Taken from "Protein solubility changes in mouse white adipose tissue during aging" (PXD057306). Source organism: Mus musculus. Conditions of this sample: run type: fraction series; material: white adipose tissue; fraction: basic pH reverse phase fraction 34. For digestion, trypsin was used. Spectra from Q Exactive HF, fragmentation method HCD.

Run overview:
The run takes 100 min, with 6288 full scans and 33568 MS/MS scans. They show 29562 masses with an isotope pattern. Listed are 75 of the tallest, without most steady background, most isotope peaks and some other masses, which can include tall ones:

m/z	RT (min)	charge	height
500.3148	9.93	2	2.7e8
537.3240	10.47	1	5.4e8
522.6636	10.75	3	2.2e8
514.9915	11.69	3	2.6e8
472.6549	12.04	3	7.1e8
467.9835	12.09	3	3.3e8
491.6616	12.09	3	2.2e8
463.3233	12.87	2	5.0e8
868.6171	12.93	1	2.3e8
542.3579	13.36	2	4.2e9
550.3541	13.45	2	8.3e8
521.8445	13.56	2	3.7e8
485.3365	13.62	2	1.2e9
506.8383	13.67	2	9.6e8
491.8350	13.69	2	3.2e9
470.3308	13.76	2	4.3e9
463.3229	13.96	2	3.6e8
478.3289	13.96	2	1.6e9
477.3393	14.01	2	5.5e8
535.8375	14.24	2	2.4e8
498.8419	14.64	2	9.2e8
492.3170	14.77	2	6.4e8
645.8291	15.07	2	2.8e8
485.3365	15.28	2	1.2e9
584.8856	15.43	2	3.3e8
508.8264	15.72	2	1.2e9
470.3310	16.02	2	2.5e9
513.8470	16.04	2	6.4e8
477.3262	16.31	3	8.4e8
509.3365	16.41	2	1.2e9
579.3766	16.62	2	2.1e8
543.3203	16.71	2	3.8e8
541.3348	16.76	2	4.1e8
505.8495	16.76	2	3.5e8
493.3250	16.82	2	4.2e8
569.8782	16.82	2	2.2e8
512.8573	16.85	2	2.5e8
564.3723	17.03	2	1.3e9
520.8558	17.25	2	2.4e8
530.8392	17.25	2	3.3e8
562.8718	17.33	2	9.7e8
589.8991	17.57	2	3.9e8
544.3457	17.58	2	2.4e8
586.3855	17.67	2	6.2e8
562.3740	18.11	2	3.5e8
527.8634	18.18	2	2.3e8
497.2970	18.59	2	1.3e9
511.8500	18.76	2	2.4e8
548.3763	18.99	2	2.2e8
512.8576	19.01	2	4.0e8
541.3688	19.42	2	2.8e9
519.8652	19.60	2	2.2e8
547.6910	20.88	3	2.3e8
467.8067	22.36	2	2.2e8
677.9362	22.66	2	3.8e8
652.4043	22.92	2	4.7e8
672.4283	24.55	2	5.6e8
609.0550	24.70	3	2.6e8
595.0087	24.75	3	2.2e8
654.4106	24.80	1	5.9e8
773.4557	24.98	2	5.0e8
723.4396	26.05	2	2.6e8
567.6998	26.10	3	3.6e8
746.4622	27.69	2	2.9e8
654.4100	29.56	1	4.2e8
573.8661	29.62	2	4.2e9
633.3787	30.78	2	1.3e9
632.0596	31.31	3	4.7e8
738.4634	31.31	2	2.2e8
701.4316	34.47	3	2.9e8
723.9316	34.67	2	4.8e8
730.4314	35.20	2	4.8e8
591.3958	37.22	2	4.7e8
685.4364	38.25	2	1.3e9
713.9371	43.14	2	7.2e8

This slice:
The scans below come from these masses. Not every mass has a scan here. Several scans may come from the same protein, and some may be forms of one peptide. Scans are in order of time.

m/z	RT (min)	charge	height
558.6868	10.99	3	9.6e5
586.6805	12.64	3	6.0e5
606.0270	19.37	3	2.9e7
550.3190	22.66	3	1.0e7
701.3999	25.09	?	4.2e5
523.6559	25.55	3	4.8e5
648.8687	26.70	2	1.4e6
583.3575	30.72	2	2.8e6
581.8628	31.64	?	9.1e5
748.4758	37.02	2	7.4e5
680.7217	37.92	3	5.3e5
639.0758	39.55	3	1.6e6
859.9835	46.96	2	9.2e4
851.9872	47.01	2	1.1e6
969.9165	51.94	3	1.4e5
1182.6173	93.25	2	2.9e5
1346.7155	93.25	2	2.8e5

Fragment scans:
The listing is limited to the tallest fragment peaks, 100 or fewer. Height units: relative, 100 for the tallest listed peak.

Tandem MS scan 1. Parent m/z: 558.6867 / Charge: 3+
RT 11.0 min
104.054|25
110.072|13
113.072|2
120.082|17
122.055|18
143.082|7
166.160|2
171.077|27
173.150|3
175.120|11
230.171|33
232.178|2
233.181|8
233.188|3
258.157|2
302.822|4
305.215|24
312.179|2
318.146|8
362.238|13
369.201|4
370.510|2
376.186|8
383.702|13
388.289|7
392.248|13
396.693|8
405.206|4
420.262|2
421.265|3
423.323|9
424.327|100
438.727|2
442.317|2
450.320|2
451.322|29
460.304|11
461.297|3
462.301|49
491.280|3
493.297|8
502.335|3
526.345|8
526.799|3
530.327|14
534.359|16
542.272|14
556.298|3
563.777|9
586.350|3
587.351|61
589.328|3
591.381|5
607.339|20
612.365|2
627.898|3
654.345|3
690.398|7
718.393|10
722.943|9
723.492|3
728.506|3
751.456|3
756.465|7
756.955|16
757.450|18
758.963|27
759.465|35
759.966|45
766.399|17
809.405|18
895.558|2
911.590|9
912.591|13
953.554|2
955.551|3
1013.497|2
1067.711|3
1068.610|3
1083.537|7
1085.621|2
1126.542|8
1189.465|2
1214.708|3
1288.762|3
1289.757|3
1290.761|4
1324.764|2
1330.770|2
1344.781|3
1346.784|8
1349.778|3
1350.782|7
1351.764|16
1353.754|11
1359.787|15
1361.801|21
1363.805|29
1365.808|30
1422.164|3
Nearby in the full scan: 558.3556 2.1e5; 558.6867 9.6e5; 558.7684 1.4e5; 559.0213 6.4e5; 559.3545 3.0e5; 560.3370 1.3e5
Identified fragments: 451.322 y1 +K[TMTpro] | 442.317 y2++ +K[TMTpro] | 1067.711 y4 +PS | 534.359 y4++ | 591.381 y5++ +N | 392.248 b1 +[TMTpro]-S | 493.297 b2 +T | 607.339 b3 +N | 612.365 b6++ +PSK[TMTpro] | 589.328 b3-H2O | 305.215 intact tag
Candidate: [TMTpro]-STNPSK[TMTpro]K[TMTpro] (90%)
Protein: Intermembrane lipid transfer protein VPS13A (Vps13a, Q5H8C4)

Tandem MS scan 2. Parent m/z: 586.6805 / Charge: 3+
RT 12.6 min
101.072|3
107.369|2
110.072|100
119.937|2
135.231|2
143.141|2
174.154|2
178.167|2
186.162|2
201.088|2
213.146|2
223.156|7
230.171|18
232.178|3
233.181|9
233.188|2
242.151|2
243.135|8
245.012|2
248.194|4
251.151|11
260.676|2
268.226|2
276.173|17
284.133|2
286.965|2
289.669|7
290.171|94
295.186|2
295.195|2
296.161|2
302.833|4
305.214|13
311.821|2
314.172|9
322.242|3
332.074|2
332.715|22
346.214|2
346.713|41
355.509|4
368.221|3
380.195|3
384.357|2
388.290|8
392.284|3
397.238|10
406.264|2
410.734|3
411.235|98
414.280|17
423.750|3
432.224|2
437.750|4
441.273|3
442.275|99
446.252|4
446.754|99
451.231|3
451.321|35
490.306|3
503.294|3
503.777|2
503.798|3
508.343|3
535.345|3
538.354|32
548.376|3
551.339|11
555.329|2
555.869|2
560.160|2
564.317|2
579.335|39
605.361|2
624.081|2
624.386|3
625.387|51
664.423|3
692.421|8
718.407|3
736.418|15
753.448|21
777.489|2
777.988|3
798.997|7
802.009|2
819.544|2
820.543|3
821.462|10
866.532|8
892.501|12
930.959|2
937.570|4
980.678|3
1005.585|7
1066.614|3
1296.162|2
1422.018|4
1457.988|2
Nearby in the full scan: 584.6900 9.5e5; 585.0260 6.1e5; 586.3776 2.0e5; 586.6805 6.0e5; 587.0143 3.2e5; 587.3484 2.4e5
Identified fragments: 451.321 y1 +K[TMTpro] | 538.354 y2 +S | 625.387 y3 +S | 753.448 y4 +Q | 866.532 y5 +L | 937.570 y6 +A | 1066.614 y7 +E | 442.275 b1 +[TMTpro]-H | 579.335 b2 +H | 290.171 b2++ | 692.421 b3 +L | 346.713 b3++ | 821.462 b4 +E | 411.235 b4++ | 892.501 b5 +A | 446.754 b5++ | 1005.585 b6 +L | 503.294 b6++ | 260.676 y2-H2O++ | 736.418 y4-NH3 | 368.221 y4-H2O++ | 437.750 b5-H2O++ | 414.280 a1 | 551.339 a2 | 664.423 a3 | 201.088 internal-EA | 223.156 internal-HL-CO | 242.151 internal-LQ | 243.135 internal-LE | 251.151 internal-HL | 296.161 internal-LEA-H2O | 314.172 internal-LEA | 380.195 internal-HLE | 451.231 internal-HLEA | 101.072 imm. Q | 110.072 imm. H | 305.214 intact tag | 503.798 b6++ 13C
Candidate: [TMTpro]-HHLEALQSSK[TMTpro] (99%)
Protein: Amphiphysin (Amph, Q7TQF7)

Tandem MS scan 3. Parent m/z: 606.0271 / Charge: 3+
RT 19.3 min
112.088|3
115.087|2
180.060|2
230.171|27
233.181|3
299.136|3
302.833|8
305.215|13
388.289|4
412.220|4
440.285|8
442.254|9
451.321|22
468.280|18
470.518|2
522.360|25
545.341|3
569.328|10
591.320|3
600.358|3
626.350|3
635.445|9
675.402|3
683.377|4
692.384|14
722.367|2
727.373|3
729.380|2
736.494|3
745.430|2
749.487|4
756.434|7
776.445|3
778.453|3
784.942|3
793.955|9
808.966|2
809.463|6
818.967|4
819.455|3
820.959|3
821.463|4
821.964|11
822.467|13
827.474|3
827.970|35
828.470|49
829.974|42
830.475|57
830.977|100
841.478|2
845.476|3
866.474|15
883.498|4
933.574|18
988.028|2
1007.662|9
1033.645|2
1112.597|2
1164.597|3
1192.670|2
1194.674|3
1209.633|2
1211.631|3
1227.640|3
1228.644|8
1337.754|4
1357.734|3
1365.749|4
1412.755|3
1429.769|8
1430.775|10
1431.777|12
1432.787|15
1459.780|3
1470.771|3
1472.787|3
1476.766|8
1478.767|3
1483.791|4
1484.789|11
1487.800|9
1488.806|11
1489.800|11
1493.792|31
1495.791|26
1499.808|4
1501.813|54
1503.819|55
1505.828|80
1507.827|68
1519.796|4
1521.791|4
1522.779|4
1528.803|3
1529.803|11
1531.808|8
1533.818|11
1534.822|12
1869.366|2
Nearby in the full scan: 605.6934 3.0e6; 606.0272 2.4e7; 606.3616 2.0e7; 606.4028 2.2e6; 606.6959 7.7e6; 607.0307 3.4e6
Identified fragments: 451.321 y1 +K[TMTpro] | 522.360 y2 +A | 635.445 y3 +L | 749.487 y4 +N | 933.574 y6 +PS | 545.341 y7++ +R | 468.280 b1 +[TMTpro]-Y | 569.328 b2 +T | 626.350 b3 +G | 883.498 b5 +TR | 442.254 b5++ | 591.320 b8++ +PSN | 1365.749 b10 +LA | 683.377 b10++ | 866.474 b5-NH3 | 1164.597 b8-NH3 | 440.285 a1 | 1337.754 a10 | 112.088 imm. R-NH3 | 305.215 intact tag
Candidate: [TMTpro]-YTGTRPSNLAK[TMTpro] (90%)
Protein: UDP-glucuronosyltransferase 1A7 (Ugt1a7, Q6ZQM8) (or a close relative)

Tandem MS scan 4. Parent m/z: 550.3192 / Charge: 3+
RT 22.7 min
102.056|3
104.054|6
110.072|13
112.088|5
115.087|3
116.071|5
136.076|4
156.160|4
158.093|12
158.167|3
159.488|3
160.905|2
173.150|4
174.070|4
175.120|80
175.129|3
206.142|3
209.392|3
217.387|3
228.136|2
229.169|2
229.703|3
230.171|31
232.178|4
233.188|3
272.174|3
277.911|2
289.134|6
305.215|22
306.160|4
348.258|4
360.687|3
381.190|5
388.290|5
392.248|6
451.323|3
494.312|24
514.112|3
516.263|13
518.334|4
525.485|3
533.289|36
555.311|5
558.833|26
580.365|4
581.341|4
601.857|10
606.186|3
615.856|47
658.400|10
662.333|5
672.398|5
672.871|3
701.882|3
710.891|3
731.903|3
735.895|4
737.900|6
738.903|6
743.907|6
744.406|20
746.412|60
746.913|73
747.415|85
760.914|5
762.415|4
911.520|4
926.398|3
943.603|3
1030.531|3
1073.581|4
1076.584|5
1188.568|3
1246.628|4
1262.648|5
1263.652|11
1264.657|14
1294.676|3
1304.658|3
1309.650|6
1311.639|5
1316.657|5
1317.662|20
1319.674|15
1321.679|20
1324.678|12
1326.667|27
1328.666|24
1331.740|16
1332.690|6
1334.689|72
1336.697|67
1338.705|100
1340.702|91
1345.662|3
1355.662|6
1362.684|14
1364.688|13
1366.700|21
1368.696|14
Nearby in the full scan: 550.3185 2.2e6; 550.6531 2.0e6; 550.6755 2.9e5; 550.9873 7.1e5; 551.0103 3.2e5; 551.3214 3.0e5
Identified fragments: 175.120 y1 +R | 306.160 y2 +M | 533.289 y4 +NI | 662.333 y5 +E | 392.248 b1 +[TMTpro]-S | 555.311 b2 +Y | 494.312 b3++ +K[TMTpro] | 558.833 b4++ +E | 615.856 b5++ +N | 672.398 b6++ +I | 158.093 y1-NH3 | 289.134 y2-NH3 | 516.263 y4-NH3 | 102.056 imm. E | 104.054 imm. M | 112.088 imm. R-NH3 | 136.076 imm. Y | 305.215 intact tag
Candidate: [TMTpro]-SYK[TMTpro]ENIMR (99%)
Protein: UDP-glucuronosyltransferase 1A7 (Ugt1a7, Q6ZQM8) (or a close relative)

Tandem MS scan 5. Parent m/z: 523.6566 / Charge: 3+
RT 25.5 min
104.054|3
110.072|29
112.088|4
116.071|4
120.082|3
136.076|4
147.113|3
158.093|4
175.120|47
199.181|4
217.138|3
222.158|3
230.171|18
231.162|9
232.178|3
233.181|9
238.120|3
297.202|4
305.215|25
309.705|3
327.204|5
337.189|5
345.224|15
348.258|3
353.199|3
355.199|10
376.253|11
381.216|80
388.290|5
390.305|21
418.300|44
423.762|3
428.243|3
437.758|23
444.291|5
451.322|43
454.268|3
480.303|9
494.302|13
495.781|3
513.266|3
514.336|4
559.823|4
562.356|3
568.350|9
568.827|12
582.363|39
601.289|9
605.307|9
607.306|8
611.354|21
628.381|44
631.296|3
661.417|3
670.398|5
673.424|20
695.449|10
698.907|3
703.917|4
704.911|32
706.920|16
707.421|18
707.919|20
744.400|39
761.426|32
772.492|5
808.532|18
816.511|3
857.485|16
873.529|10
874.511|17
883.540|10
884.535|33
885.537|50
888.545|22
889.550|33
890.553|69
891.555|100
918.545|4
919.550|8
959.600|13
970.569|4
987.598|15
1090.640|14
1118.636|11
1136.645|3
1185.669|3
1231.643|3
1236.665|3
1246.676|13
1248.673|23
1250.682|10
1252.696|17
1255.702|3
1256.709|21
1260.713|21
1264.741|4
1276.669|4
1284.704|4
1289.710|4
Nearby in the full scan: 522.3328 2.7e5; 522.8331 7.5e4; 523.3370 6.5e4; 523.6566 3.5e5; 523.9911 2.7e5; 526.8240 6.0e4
Identified fragments: 451.322 y1 +K[TMTpro] | 582.363 y2 +M | 695.449 y3 +I | 808.532 y4 +L | 231.162 b1++ +[TMTpro]-R | 761.426 b4 +GQD | 381.216 b4++ | 874.511 b5 +L | 437.758 b5++ | 987.598 b6 +I | 494.302 b6++ | 1118.636 b7 +M | 559.823 b7++ | 1090.640 y7-H2O | 744.400 b4-NH3 | 857.485 b5-NH3 | 970.569 b6-NH3 | 959.600 a6 | 104.054 imm. M | 112.088 imm. R-NH3 | 305.215 intact tag
Candidate: [TMTpro]-RGQDLIMK[TMTpro] (98%)
Protein: DnaJ homolog subfamily A member 4 (Dnaja4, Q9JMC3)

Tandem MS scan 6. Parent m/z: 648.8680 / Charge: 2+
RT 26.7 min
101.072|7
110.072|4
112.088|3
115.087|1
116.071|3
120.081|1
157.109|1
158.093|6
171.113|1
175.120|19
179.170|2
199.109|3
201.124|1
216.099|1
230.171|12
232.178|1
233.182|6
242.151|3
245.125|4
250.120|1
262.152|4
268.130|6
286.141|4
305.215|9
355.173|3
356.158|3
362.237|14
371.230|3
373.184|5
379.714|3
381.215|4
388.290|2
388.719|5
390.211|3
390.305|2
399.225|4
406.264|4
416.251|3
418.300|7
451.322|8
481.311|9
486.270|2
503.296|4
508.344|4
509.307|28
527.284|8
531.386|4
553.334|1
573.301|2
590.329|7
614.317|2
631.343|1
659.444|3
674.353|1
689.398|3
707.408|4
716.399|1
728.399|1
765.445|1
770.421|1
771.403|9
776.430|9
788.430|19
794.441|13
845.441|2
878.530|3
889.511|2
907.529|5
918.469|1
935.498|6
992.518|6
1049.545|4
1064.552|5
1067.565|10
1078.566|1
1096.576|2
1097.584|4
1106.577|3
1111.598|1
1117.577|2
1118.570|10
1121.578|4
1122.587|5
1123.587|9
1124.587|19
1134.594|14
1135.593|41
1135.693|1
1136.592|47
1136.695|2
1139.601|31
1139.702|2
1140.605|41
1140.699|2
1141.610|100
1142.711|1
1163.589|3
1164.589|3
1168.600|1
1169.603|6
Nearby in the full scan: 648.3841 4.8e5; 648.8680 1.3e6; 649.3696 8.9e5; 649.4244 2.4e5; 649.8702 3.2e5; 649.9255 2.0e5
Identified fragments: 175.120 y1 +R | 262.152 y2 +S | 390.211 y3 +Q | 503.296 y4 +L | 590.329 y5 +S | 788.430 y7 +PT | 935.498 y8 +F | 362.237 b1 +[TMTpro]-G | 509.307 b2 +F | 707.408 b4 +PT | 794.441 b5 +S | 907.529 b6 +L | 157.109 y1-H2O | 158.093 y1-NH3 | 245.125 y2-NH3 | 373.184 y3-NH3 | 486.270 y4-NH3 | 573.301 y5-NH3 | 674.353 y6-NH3 | 770.421 y7-H2O | 771.403 y7-NH3 | 918.469 y8-NH3 | 689.398 b4-H2O | 776.430 b5-H2O | 889.511 b6-H2O | 481.311 a2 | 268.130 internal-PTS-H2O | 286.141 internal-PTS | 399.225 internal-PTSL | 527.284 internal-PTSLQ | 614.317 internal-PTSLQS | 101.072 imm. Q | 112.088 imm. R-NH3 | 120.081 imm. F | 305.215 intact tag
Candidate: [TMTpro]-GFPTSLQSR (99%)
Protein: Polyunsaturated fatty acid lipoxygenase ALOX15 (Alox15, P39654)

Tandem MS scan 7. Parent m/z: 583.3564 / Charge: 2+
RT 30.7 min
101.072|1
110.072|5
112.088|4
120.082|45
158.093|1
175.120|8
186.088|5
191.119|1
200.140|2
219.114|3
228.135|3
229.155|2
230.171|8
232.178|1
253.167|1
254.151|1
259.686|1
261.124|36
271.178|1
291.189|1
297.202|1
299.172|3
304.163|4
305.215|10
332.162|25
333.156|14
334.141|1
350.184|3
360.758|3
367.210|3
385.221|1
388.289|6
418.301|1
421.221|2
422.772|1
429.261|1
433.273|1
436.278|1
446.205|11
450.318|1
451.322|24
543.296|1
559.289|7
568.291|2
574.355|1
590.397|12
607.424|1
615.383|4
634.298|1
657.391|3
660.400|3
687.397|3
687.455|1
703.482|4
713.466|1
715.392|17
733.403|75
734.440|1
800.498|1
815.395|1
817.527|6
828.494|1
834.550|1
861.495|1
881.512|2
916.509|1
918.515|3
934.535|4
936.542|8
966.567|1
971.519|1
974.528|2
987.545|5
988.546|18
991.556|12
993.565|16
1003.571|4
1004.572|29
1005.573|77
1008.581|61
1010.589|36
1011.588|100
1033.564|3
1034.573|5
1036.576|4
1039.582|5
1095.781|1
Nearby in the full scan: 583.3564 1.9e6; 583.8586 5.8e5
Identified fragments: 451.322 y1 +K[TMTpro] | 607.424 y2 +R | 834.550 y4 +NL | 261.124 b2 +[Acetyl]-AF | 332.162 b3 +A | 446.205 b4 +N | 559.289 b5 +L | 715.392 b6 +R | 590.397 y2-NH3 | 703.482 y3-NH3 | 817.527 y4-NH3 | 687.397 a6 | 574.355 precursor-H2O++ | 299.172 internal-ANL | 333.156 internal-FAN | 112.088 imm. R-NH3 | 120.082 imm. F | 305.215 intact tag
Candidate: [Acetyl]-AFANLRK[TMTpro] (95%)
Protein: D-3-phosphoglycerate dehydrogenase (Phgdh, Q61753) (or a close relative)

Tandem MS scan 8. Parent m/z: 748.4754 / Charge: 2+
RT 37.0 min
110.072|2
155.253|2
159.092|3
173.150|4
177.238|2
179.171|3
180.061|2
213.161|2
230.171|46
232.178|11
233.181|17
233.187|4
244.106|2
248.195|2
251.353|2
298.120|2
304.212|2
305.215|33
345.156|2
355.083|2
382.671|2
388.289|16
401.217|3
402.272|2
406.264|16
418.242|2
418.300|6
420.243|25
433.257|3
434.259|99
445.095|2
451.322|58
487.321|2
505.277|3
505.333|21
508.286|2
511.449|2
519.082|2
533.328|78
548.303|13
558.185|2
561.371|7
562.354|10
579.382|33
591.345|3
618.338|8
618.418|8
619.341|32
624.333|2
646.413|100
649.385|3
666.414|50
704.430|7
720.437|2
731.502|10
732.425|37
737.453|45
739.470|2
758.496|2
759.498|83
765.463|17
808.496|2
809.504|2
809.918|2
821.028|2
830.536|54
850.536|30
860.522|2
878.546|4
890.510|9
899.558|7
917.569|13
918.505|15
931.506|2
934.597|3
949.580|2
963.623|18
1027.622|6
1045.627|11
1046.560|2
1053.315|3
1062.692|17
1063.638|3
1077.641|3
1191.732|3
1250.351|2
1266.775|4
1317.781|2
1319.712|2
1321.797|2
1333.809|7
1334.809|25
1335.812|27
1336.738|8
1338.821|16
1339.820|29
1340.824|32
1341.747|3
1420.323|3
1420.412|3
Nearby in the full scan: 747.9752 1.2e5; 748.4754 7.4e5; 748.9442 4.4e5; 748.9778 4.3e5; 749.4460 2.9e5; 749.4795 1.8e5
Identified fragments: 451.322 y1 +K[TMTpro] | 579.382 y2 +Q | 666.414 y3 +S | 737.453 y4 +A | 850.536 y5 +L | 963.623 y6 +L | 1062.692 y7 +V | 434.259 b1 +[TMTpro]-E | 533.328 b2 +V | 646.413 b3 +L | 759.498 b4 +L | 830.536 b5 +A | 917.569 b6 +S | 1045.627 b7 +Q | 561.371 y2-H2O | 562.354 y2-NH3 | 649.385 y3-NH3 | 899.558 b6-H2O | 1027.622 b7-H2O | 406.264 a1 | 505.333 a2 | 618.418 a3 | 731.502 a4 | 739.470 precursor-H2O++ | 213.161 internal-VL | 305.215 intact tag
Candidate: [TMTpro]-EVLLASQK[TMTpro] (99%)
Protein: Small ribosomal subunit protein bS16m (Mrps16, Q9CPX7)
Likely interfering peptide: [TMTpro]-DQALWQK[TMTpro] (2+), giving 548.303 b2 | 619.341 b3 | 732.425 b4 | 765.463 y3 | 878.546 y4 | 918.505 b5 | 949.580 y5 | 1046.560 b6 | 1077.641 y6

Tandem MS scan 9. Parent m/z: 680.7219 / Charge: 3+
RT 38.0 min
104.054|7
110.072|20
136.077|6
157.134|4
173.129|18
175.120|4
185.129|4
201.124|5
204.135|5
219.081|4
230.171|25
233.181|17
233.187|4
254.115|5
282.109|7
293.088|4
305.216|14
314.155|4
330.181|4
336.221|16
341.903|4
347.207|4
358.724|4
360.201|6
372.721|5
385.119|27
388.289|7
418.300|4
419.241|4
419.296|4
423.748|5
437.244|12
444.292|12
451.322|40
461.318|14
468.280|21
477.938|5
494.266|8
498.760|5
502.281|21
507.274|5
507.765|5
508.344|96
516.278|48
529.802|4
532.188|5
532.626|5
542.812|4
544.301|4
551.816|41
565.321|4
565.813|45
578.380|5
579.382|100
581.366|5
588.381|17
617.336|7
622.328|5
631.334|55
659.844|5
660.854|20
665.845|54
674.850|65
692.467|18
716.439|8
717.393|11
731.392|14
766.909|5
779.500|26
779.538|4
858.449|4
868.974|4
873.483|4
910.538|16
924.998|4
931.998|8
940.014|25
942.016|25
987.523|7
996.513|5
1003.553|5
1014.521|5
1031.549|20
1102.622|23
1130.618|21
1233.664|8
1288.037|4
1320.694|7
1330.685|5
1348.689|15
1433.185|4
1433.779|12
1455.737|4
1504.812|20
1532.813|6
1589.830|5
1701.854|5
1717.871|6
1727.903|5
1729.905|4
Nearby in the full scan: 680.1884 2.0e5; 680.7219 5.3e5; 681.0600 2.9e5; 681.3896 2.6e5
Identified fragments: 451.322 y1 +K[TMTpro] | 508.344 y2 +G | 579.382 y3 +A | 692.467 y4 +L | 779.500 y5 +S | 910.538 y6 +M | 461.318 b1 +[TMTpro]-R | 372.721 b4++ +PGE | 873.483 b5 +E | 437.244 b5++ | 1031.549 b7 +GT | 516.278 b7++ | 1130.618 b8 +V | 565.813 b8++ | 631.334 b9++ +M | 1348.689 b10 +S | 674.850 b10++ | 731.392 b11++ +L | 1532.813 b12 +A | 766.909 b12++ | 1589.830 b13 +G | 1014.521 b7-NH3 | 507.274 b7-H2O++ | 507.765 b7-NH3++ | 622.328 b9-H2O++ | 1330.685 b10-H2O | 665.845 b10-H2O++ | 1003.553 a7 | 1102.622 a8 | 1320.694 a10 | 1504.812 a12 | 157.134 internal-LA-CO | 173.129 internal-TV-CO | 185.129 internal-LA | 201.124 internal-TV | 219.081 internal-MS | 104.054 imm. M | 305.216 intact tag
Candidate: [TMTpro]-RPGEEGTVMSLAGK[TMTpro] (99%)
Protein: Mitochondrial import receptor subunit TOM40 homolog (Tomm40, Q9QYA2)

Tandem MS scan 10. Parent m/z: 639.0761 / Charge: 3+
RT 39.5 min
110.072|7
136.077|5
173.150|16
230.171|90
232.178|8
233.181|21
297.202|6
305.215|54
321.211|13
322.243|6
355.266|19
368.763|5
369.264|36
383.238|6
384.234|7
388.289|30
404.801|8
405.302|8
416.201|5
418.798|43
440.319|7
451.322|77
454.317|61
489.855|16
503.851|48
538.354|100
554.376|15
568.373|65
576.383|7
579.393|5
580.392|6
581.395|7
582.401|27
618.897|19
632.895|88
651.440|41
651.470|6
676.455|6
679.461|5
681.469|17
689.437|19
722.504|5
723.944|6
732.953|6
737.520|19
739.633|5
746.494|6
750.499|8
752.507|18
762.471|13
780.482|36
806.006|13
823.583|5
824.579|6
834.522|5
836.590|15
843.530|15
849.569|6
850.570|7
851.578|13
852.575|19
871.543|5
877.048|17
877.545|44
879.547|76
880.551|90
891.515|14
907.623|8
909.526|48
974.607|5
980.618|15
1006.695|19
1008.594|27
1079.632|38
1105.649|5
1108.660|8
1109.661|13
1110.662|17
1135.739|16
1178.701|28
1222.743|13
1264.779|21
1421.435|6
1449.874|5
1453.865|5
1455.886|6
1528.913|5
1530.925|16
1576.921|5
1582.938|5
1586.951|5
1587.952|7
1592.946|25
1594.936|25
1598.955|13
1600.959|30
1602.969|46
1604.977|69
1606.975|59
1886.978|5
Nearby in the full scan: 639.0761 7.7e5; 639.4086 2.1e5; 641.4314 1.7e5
Identified fragments: 451.322 y1 +K[TMTpro] | 538.354 y2 +S | 651.440 y3 +L | 780.482 y4 +E | 909.526 y5 +E | 1008.594 y6 +V | 1079.632 y7 +A | 1178.701 y8 +V | 737.520 b1 +[TMTpro]-K[TMTpro] | 369.264 b1++ | 836.590 b2 +V | 418.798 b2++ | 907.623 b3 +A | 454.317 b3++ | 1006.695 b4 +V | 503.851 b4++ | 1135.739 b5 +E | 568.373 b5++ | 1264.779 b6 +E | 632.895 b6++ | 689.437 b7++ +L | 732.953 b8++ +S | 762.471 y4-H2O | 891.515 y5-H2O | 723.944 b8-H2O++ | 305.215 intact tag
Candidate: [TMTpro]-K[TMTpro]VAVEELSK[TMTpro] (99%)
Protein: Ribosyldihydronicotinamide dehydrogenase [quinone] (Nqo2, Q9JI75)

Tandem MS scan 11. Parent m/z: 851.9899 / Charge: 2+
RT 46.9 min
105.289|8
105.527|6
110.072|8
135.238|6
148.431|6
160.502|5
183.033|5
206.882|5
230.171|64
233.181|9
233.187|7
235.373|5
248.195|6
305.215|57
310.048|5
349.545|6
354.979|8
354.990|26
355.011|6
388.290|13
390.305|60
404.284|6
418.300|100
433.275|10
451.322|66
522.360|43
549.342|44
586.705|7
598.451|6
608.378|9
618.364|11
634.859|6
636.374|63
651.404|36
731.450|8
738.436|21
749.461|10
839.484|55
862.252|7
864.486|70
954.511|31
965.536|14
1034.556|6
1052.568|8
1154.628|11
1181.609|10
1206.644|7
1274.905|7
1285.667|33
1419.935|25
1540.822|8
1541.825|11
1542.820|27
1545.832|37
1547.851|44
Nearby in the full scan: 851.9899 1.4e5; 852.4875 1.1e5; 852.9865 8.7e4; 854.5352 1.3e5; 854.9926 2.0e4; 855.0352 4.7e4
Identified fragments: 451.322 y1 +K[TMTpro] | 522.360 y2 +A | 651.404 y3 +E | 738.436 y4 +S | 839.484 y5 +T | 954.511 y6 +D | 1154.628 y8 +SI | 1285.667 y9 +M | 418.300 b1 +[TMTpro]-I | 549.342 b2 +M | 636.374 b3 +S | 749.461 b4 +I | 864.486 b5 +D | 965.536 b6 +T | 1052.568 b7 +S | 1181.609 b8 +E | 618.364 b3-H2O | 731.450 b4-H2O | 1034.556 b7-H2O | 390.305 a1 | 608.378 a3 | 305.215 intact tag
Candidate: [TMTpro]-IMSIDTSEAK[TMTpro] (99%)
Protein: Xanthine dehydrogenase/oxidase (Xdh, Q00519)

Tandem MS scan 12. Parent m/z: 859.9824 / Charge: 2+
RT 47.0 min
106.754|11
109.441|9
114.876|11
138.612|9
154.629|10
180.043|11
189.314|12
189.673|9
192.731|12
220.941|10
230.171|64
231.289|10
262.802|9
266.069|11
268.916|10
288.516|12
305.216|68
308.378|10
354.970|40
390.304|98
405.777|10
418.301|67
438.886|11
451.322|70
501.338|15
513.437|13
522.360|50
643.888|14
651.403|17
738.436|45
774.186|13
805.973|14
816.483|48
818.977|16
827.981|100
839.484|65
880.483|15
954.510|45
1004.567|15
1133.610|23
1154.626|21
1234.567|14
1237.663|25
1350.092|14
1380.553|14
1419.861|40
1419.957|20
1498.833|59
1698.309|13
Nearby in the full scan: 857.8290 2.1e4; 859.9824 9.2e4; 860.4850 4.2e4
Against scan 11, this peptide measures about 15.98 Da heavier. Shared peaks include scan 11's b1, y1, y2, y3, y4, y5, y6 and y8. Shifted by that mass: that scan's b5 to 880.483.
Identified fragments: 451.322 y1 +K[TMTpro] | 522.360 y2 +A | 651.403 y3 +E | 738.436 y4 +S | 839.484 y5 +T | 954.510 y6 +D | 1154.626 y8 +SI | 418.301 b1 +[TMTpro]-I | 880.483 b5 | 1237.663 y9-CH4SO | 501.338 b2-CH4SO | 816.483 b5-CH4SO | 1004.567 b7-CH4SO | 1133.610 b8-CH4SO | 390.304 a1 | 827.981 precursor-CH4SO++ | 305.216 intact tag
Candidate: [TMTpro]-IM[Oxidation]SIDTSEAK[TMTpro] (99%)
Protein: Xanthine dehydrogenase/oxidase (Xdh, Q00519)

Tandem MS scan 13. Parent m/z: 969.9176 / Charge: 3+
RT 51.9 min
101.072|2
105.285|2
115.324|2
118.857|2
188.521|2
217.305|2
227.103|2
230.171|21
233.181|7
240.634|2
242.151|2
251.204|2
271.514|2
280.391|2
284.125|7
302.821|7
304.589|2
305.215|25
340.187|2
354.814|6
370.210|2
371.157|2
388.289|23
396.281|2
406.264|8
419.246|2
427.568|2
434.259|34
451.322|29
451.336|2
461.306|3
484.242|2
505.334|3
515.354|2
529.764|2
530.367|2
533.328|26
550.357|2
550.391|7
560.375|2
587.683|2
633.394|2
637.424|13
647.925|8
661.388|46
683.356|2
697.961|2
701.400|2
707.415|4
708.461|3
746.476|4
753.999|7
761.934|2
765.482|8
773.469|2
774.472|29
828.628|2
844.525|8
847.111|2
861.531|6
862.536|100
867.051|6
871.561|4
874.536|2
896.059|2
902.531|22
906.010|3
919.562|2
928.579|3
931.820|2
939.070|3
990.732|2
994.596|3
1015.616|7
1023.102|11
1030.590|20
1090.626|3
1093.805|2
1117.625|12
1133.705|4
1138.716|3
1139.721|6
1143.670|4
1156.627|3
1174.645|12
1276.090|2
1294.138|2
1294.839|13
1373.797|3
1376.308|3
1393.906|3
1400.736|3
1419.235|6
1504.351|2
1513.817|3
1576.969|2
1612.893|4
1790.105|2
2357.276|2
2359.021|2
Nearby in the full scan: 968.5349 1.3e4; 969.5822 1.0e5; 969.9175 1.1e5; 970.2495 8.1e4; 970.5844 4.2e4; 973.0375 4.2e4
Identified fragments: 451.322 y1 +K[TMTpro] | 550.391 y2 +V | 637.424 y3 +S | 708.461 y4 +A | 765.482 y5 +G | 862.536 y6 +P | 1294.839 y7 +K[TMTpro] | 647.925 y7++ | 1393.906 y8 +V | 753.999 y9++ +L | 867.051 y11++ +PE | 1790.105 y12 +G | 939.070 y13++ +S | 434.259 b1 +[TMTpro]-E | 533.328 b2 +V | 661.388 b3 +Q | 774.472 b4 +L | 902.531 b5 +Q | 1030.590 b6 +Q | 1117.625 b7 +S | 1174.645 b8 +G | 1400.736 b10 +PE | 1513.817 b11 +L | 1612.893 b12 +V | 1023.102 b13++ +K[TMTpro] | 844.525 y6-H2O | 994.596 y14-NH3++ | 1156.627 b8-H2O | 406.264 a1 | 505.334 a2 | 633.394 a3 | 746.476 a4 | 874.536 a5 | 227.103 internal-PE | 242.151 internal-QL | 284.125 internal-GPE | 340.187 internal-PEL | 370.210 internal-QLQ | 371.157 internal-SGPE | 530.367 internal-K[TMTpro]P | 871.561 internal-PELVK[TMTpro] | 101.072 imm. Q | 305.215 intact tag
Candidate: [TMTpro]-EVQLQQSGPELVK[TMTpro]PGASVK[TMTpro] isolated at M+1 (90%)
Protein: Immunoglobulin heavy variable V1-18 (Ighv1-18, A0A0A6YXN4) (or a close relative)

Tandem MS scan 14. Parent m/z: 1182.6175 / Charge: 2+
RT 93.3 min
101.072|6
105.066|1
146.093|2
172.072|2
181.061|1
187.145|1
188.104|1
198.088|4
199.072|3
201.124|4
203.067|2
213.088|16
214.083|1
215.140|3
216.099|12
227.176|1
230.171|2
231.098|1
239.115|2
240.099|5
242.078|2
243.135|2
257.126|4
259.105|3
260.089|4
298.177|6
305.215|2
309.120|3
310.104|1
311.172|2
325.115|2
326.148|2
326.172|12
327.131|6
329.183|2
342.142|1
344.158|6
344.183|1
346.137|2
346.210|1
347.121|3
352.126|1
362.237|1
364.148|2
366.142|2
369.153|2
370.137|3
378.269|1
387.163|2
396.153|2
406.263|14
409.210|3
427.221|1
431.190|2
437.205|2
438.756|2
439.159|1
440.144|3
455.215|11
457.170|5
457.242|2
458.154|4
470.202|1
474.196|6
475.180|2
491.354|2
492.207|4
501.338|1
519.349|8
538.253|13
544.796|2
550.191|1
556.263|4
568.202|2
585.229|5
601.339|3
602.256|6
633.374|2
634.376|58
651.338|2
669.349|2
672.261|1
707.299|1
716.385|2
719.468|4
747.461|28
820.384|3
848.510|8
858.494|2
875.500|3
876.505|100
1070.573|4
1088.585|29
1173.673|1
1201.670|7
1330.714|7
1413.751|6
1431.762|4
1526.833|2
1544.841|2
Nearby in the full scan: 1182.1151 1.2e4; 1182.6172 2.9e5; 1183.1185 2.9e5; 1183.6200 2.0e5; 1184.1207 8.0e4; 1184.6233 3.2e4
Identified fragments: 364.148 y4 | 492.207 y5 +Q | 707.299 y7 +SQ | 820.384 y8 +L | 406.263 b1 +[TMTpro]-T | 519.349 b2 +I | 634.376 b3 +D | 747.461 b4 +I | 876.505 b5 +E | 1088.585 b7 +PD | 1201.670 b8 +I | 1330.714 b9 +E | 1431.762 b10 +T | 1544.841 b11 +L | 203.067 y2-NH3 | 259.105 y3-H2O | 260.089 y3-NH3 | 346.137 y4-H2O | 347.121 y4-NH3 | 474.196 y5-H2O | 475.180 y5-NH3 | 602.256 y6-H2O | 501.338 b2-H2O | 858.494 b5-H2O | 1070.573 b7-H2O | 1413.751 b10-H2O | 1526.833 b11-H2O | 378.269 a1 | 491.354 a2 | 719.468 a4 | 848.510 a5 | 1173.673 a8 | 172.072 internal-GN | 187.145 internal-TL-CO | 188.104 internal-SQ-CO | 198.088 internal-SQ-H2O | 201.124 internal-LS | 213.088 internal-PD | 215.140 internal-TL | 216.099 internal-SQ | 227.176 internal-LL | 231.098 internal-ET | 243.135 internal-IE | 257.126 internal-QQ | 311.172 internal-LSQ-H2O | 326.148 internal-SQQ-H2O | 326.172 internal-PDI | 329.183 internal-LSQ | 344.158 internal-SQQ | 344.183 internal-IET | 387.163 internal-QSGN | 431.190 internal-SQQS | 455.215 internal-DIEP | 457.242 internal-LSQQ | 556.263 internal-PDIET | 669.349 internal-PDIETL | 101.072 imm. Q | 305.215 intact tag
Candidate: [TMTpro]-TIDIEPDIETLLSQQSGNS (99%)
Protein: Glutathione peroxidase 1 (Gpx1, P11352)

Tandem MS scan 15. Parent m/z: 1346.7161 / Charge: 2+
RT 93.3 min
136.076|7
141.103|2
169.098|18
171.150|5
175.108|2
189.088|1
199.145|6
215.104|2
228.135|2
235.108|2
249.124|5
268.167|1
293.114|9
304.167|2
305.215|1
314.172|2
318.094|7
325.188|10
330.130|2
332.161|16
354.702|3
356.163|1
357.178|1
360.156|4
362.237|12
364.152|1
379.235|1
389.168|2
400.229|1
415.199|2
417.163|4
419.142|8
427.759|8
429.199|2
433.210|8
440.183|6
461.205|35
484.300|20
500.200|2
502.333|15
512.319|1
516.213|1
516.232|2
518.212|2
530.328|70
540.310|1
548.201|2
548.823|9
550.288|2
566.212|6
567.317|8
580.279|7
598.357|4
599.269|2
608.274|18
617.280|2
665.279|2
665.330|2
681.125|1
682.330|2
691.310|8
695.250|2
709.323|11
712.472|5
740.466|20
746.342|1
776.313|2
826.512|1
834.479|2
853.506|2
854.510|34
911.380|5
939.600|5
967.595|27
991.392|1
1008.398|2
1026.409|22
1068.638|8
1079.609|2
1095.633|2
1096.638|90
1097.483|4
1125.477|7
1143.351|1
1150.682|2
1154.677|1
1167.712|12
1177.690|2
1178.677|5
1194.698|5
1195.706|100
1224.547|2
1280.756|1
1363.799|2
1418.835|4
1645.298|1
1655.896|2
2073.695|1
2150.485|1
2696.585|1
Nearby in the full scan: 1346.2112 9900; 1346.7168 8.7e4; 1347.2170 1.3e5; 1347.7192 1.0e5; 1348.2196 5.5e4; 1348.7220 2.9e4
Identified fragments: 175.108 y2 +VG | 362.237 b1 +[TMTpro]-G | 530.328 b3 +PA | 740.466 b5 +PL | 854.510 b6 +N | 967.595 b7 +L | 1096.638 b8 +E | 1195.706 b9 +V | 1363.799 b11 +PA | 1655.896 b13 +YE | 512.319 b3-H2O | 1079.609 b8-NH3 | 1177.690 b9-H2O | 1178.677 b9-NH3 | 502.333 a3 | 712.472 a5 | 826.512 a6 | 939.600 a7 | 1068.638 a8 | 1167.712 a9 | 141.103 internal-PA-CO | 169.098 internal-PA | 171.150 internal-VV-CO | 189.088 internal-TS | 199.145 internal-VV | 215.104 internal-DV | 228.135 internal-LN | 235.108 internal-AY | 249.124 internal-FT | 268.167 internal-VPA | 293.114 internal-YE | 314.172 internal-DVV | 318.094 internal-SDD | 325.188 internal-PLN | 330.130 internal-DDV | 332.161 internal-PAY | 357.178 internal-NLE | 364.152 internal-AYE | 379.235 internal-PAPL | 417.163 internal-SDDV | 419.142 internal-TSDD | 429.199 internal-DDVV | 440.183 internal-YEF | 461.205 internal-PAYE | 567.317 internal-PLNLE | 608.274 internal-PAYEF | 709.323 internal-PAYEFT | 136.076 imm. Y | 305.215 intact tag
Candidate: [TMTpro]-GPAPLNLEVPAYEFTSDDVVVVG (90%)
Protein: Cytochrome b-c1 complex subunit Rieske, mitochondrial (Uqcrfs1, Q9CR68)

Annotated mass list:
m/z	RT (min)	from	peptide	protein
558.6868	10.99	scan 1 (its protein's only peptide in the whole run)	[TMTpro]-STNPSK[TMTpro]K[TMTpro]	Vps13a (rests on one peptide)
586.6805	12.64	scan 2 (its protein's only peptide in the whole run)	[TMTpro]-HHLEALQSSK[TMTpro]	Amph (rests on one peptide)
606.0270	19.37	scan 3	[TMTpro]-YTGTRPSNLAK[TMTpro]	Ugt1a7 (or a close relative)
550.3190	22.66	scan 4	[TMTpro]-SYK[TMTpro]ENIMR	Ugt1a7 (or a close relative)
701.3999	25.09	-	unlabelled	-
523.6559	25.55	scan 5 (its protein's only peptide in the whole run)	[TMTpro]-RGQDLIMK[TMTpro]	Dnaja4 (rests on one peptide)
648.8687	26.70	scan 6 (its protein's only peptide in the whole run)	[TMTpro]-GFPTSLQSR	Alox15 (rests on one peptide)
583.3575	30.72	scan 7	[Acetyl]-AFANLRK[TMTpro]	Phgdh (or a close relative)
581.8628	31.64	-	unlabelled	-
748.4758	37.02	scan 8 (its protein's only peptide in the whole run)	[TMTpro]-EVLLASQK[TMTpro]	Mrps16 (rests on one peptide)
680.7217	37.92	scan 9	[TMTpro]-RPGEEGTVMSLAGK[TMTpro]	Tomm40
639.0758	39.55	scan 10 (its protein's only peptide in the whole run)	[TMTpro]-K[TMTpro]VAVEELSK[TMTpro]	Nqo2 (rests on one peptide)
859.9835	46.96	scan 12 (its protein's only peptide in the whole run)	[TMTpro]-IM[Oxidation]SIDTSEAK[TMTpro]	Xdh (rests on one peptide)
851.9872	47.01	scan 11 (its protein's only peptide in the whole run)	[TMTpro]-IMSIDTSEAK[TMTpro]	Xdh (rests on one peptide)
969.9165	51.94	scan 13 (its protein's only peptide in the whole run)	[TMTpro]-EVQLQQSGPELVK[TMTpro]PGASVK[TMTpro] isolated at M+1	Ighv1-18 (or a close relative) (rests on one peptide)
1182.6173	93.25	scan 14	[TMTpro]-TIDIEPDIETLLSQQSGNS	Gpx1
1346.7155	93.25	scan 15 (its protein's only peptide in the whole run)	[TMTpro]-GPAPLNLEVPAYEFTSDDVVVVG	Uqcrfs1 (rests on one peptide)

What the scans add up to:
- Scans 3 and 4: 2 peptides of UDP-glucuronosyltransferase 1A7 (Ugt1a7, Q6ZQM8). These scans cover residues 335-345 and 433-440 of its 531 residues. Each could also come from a close relative.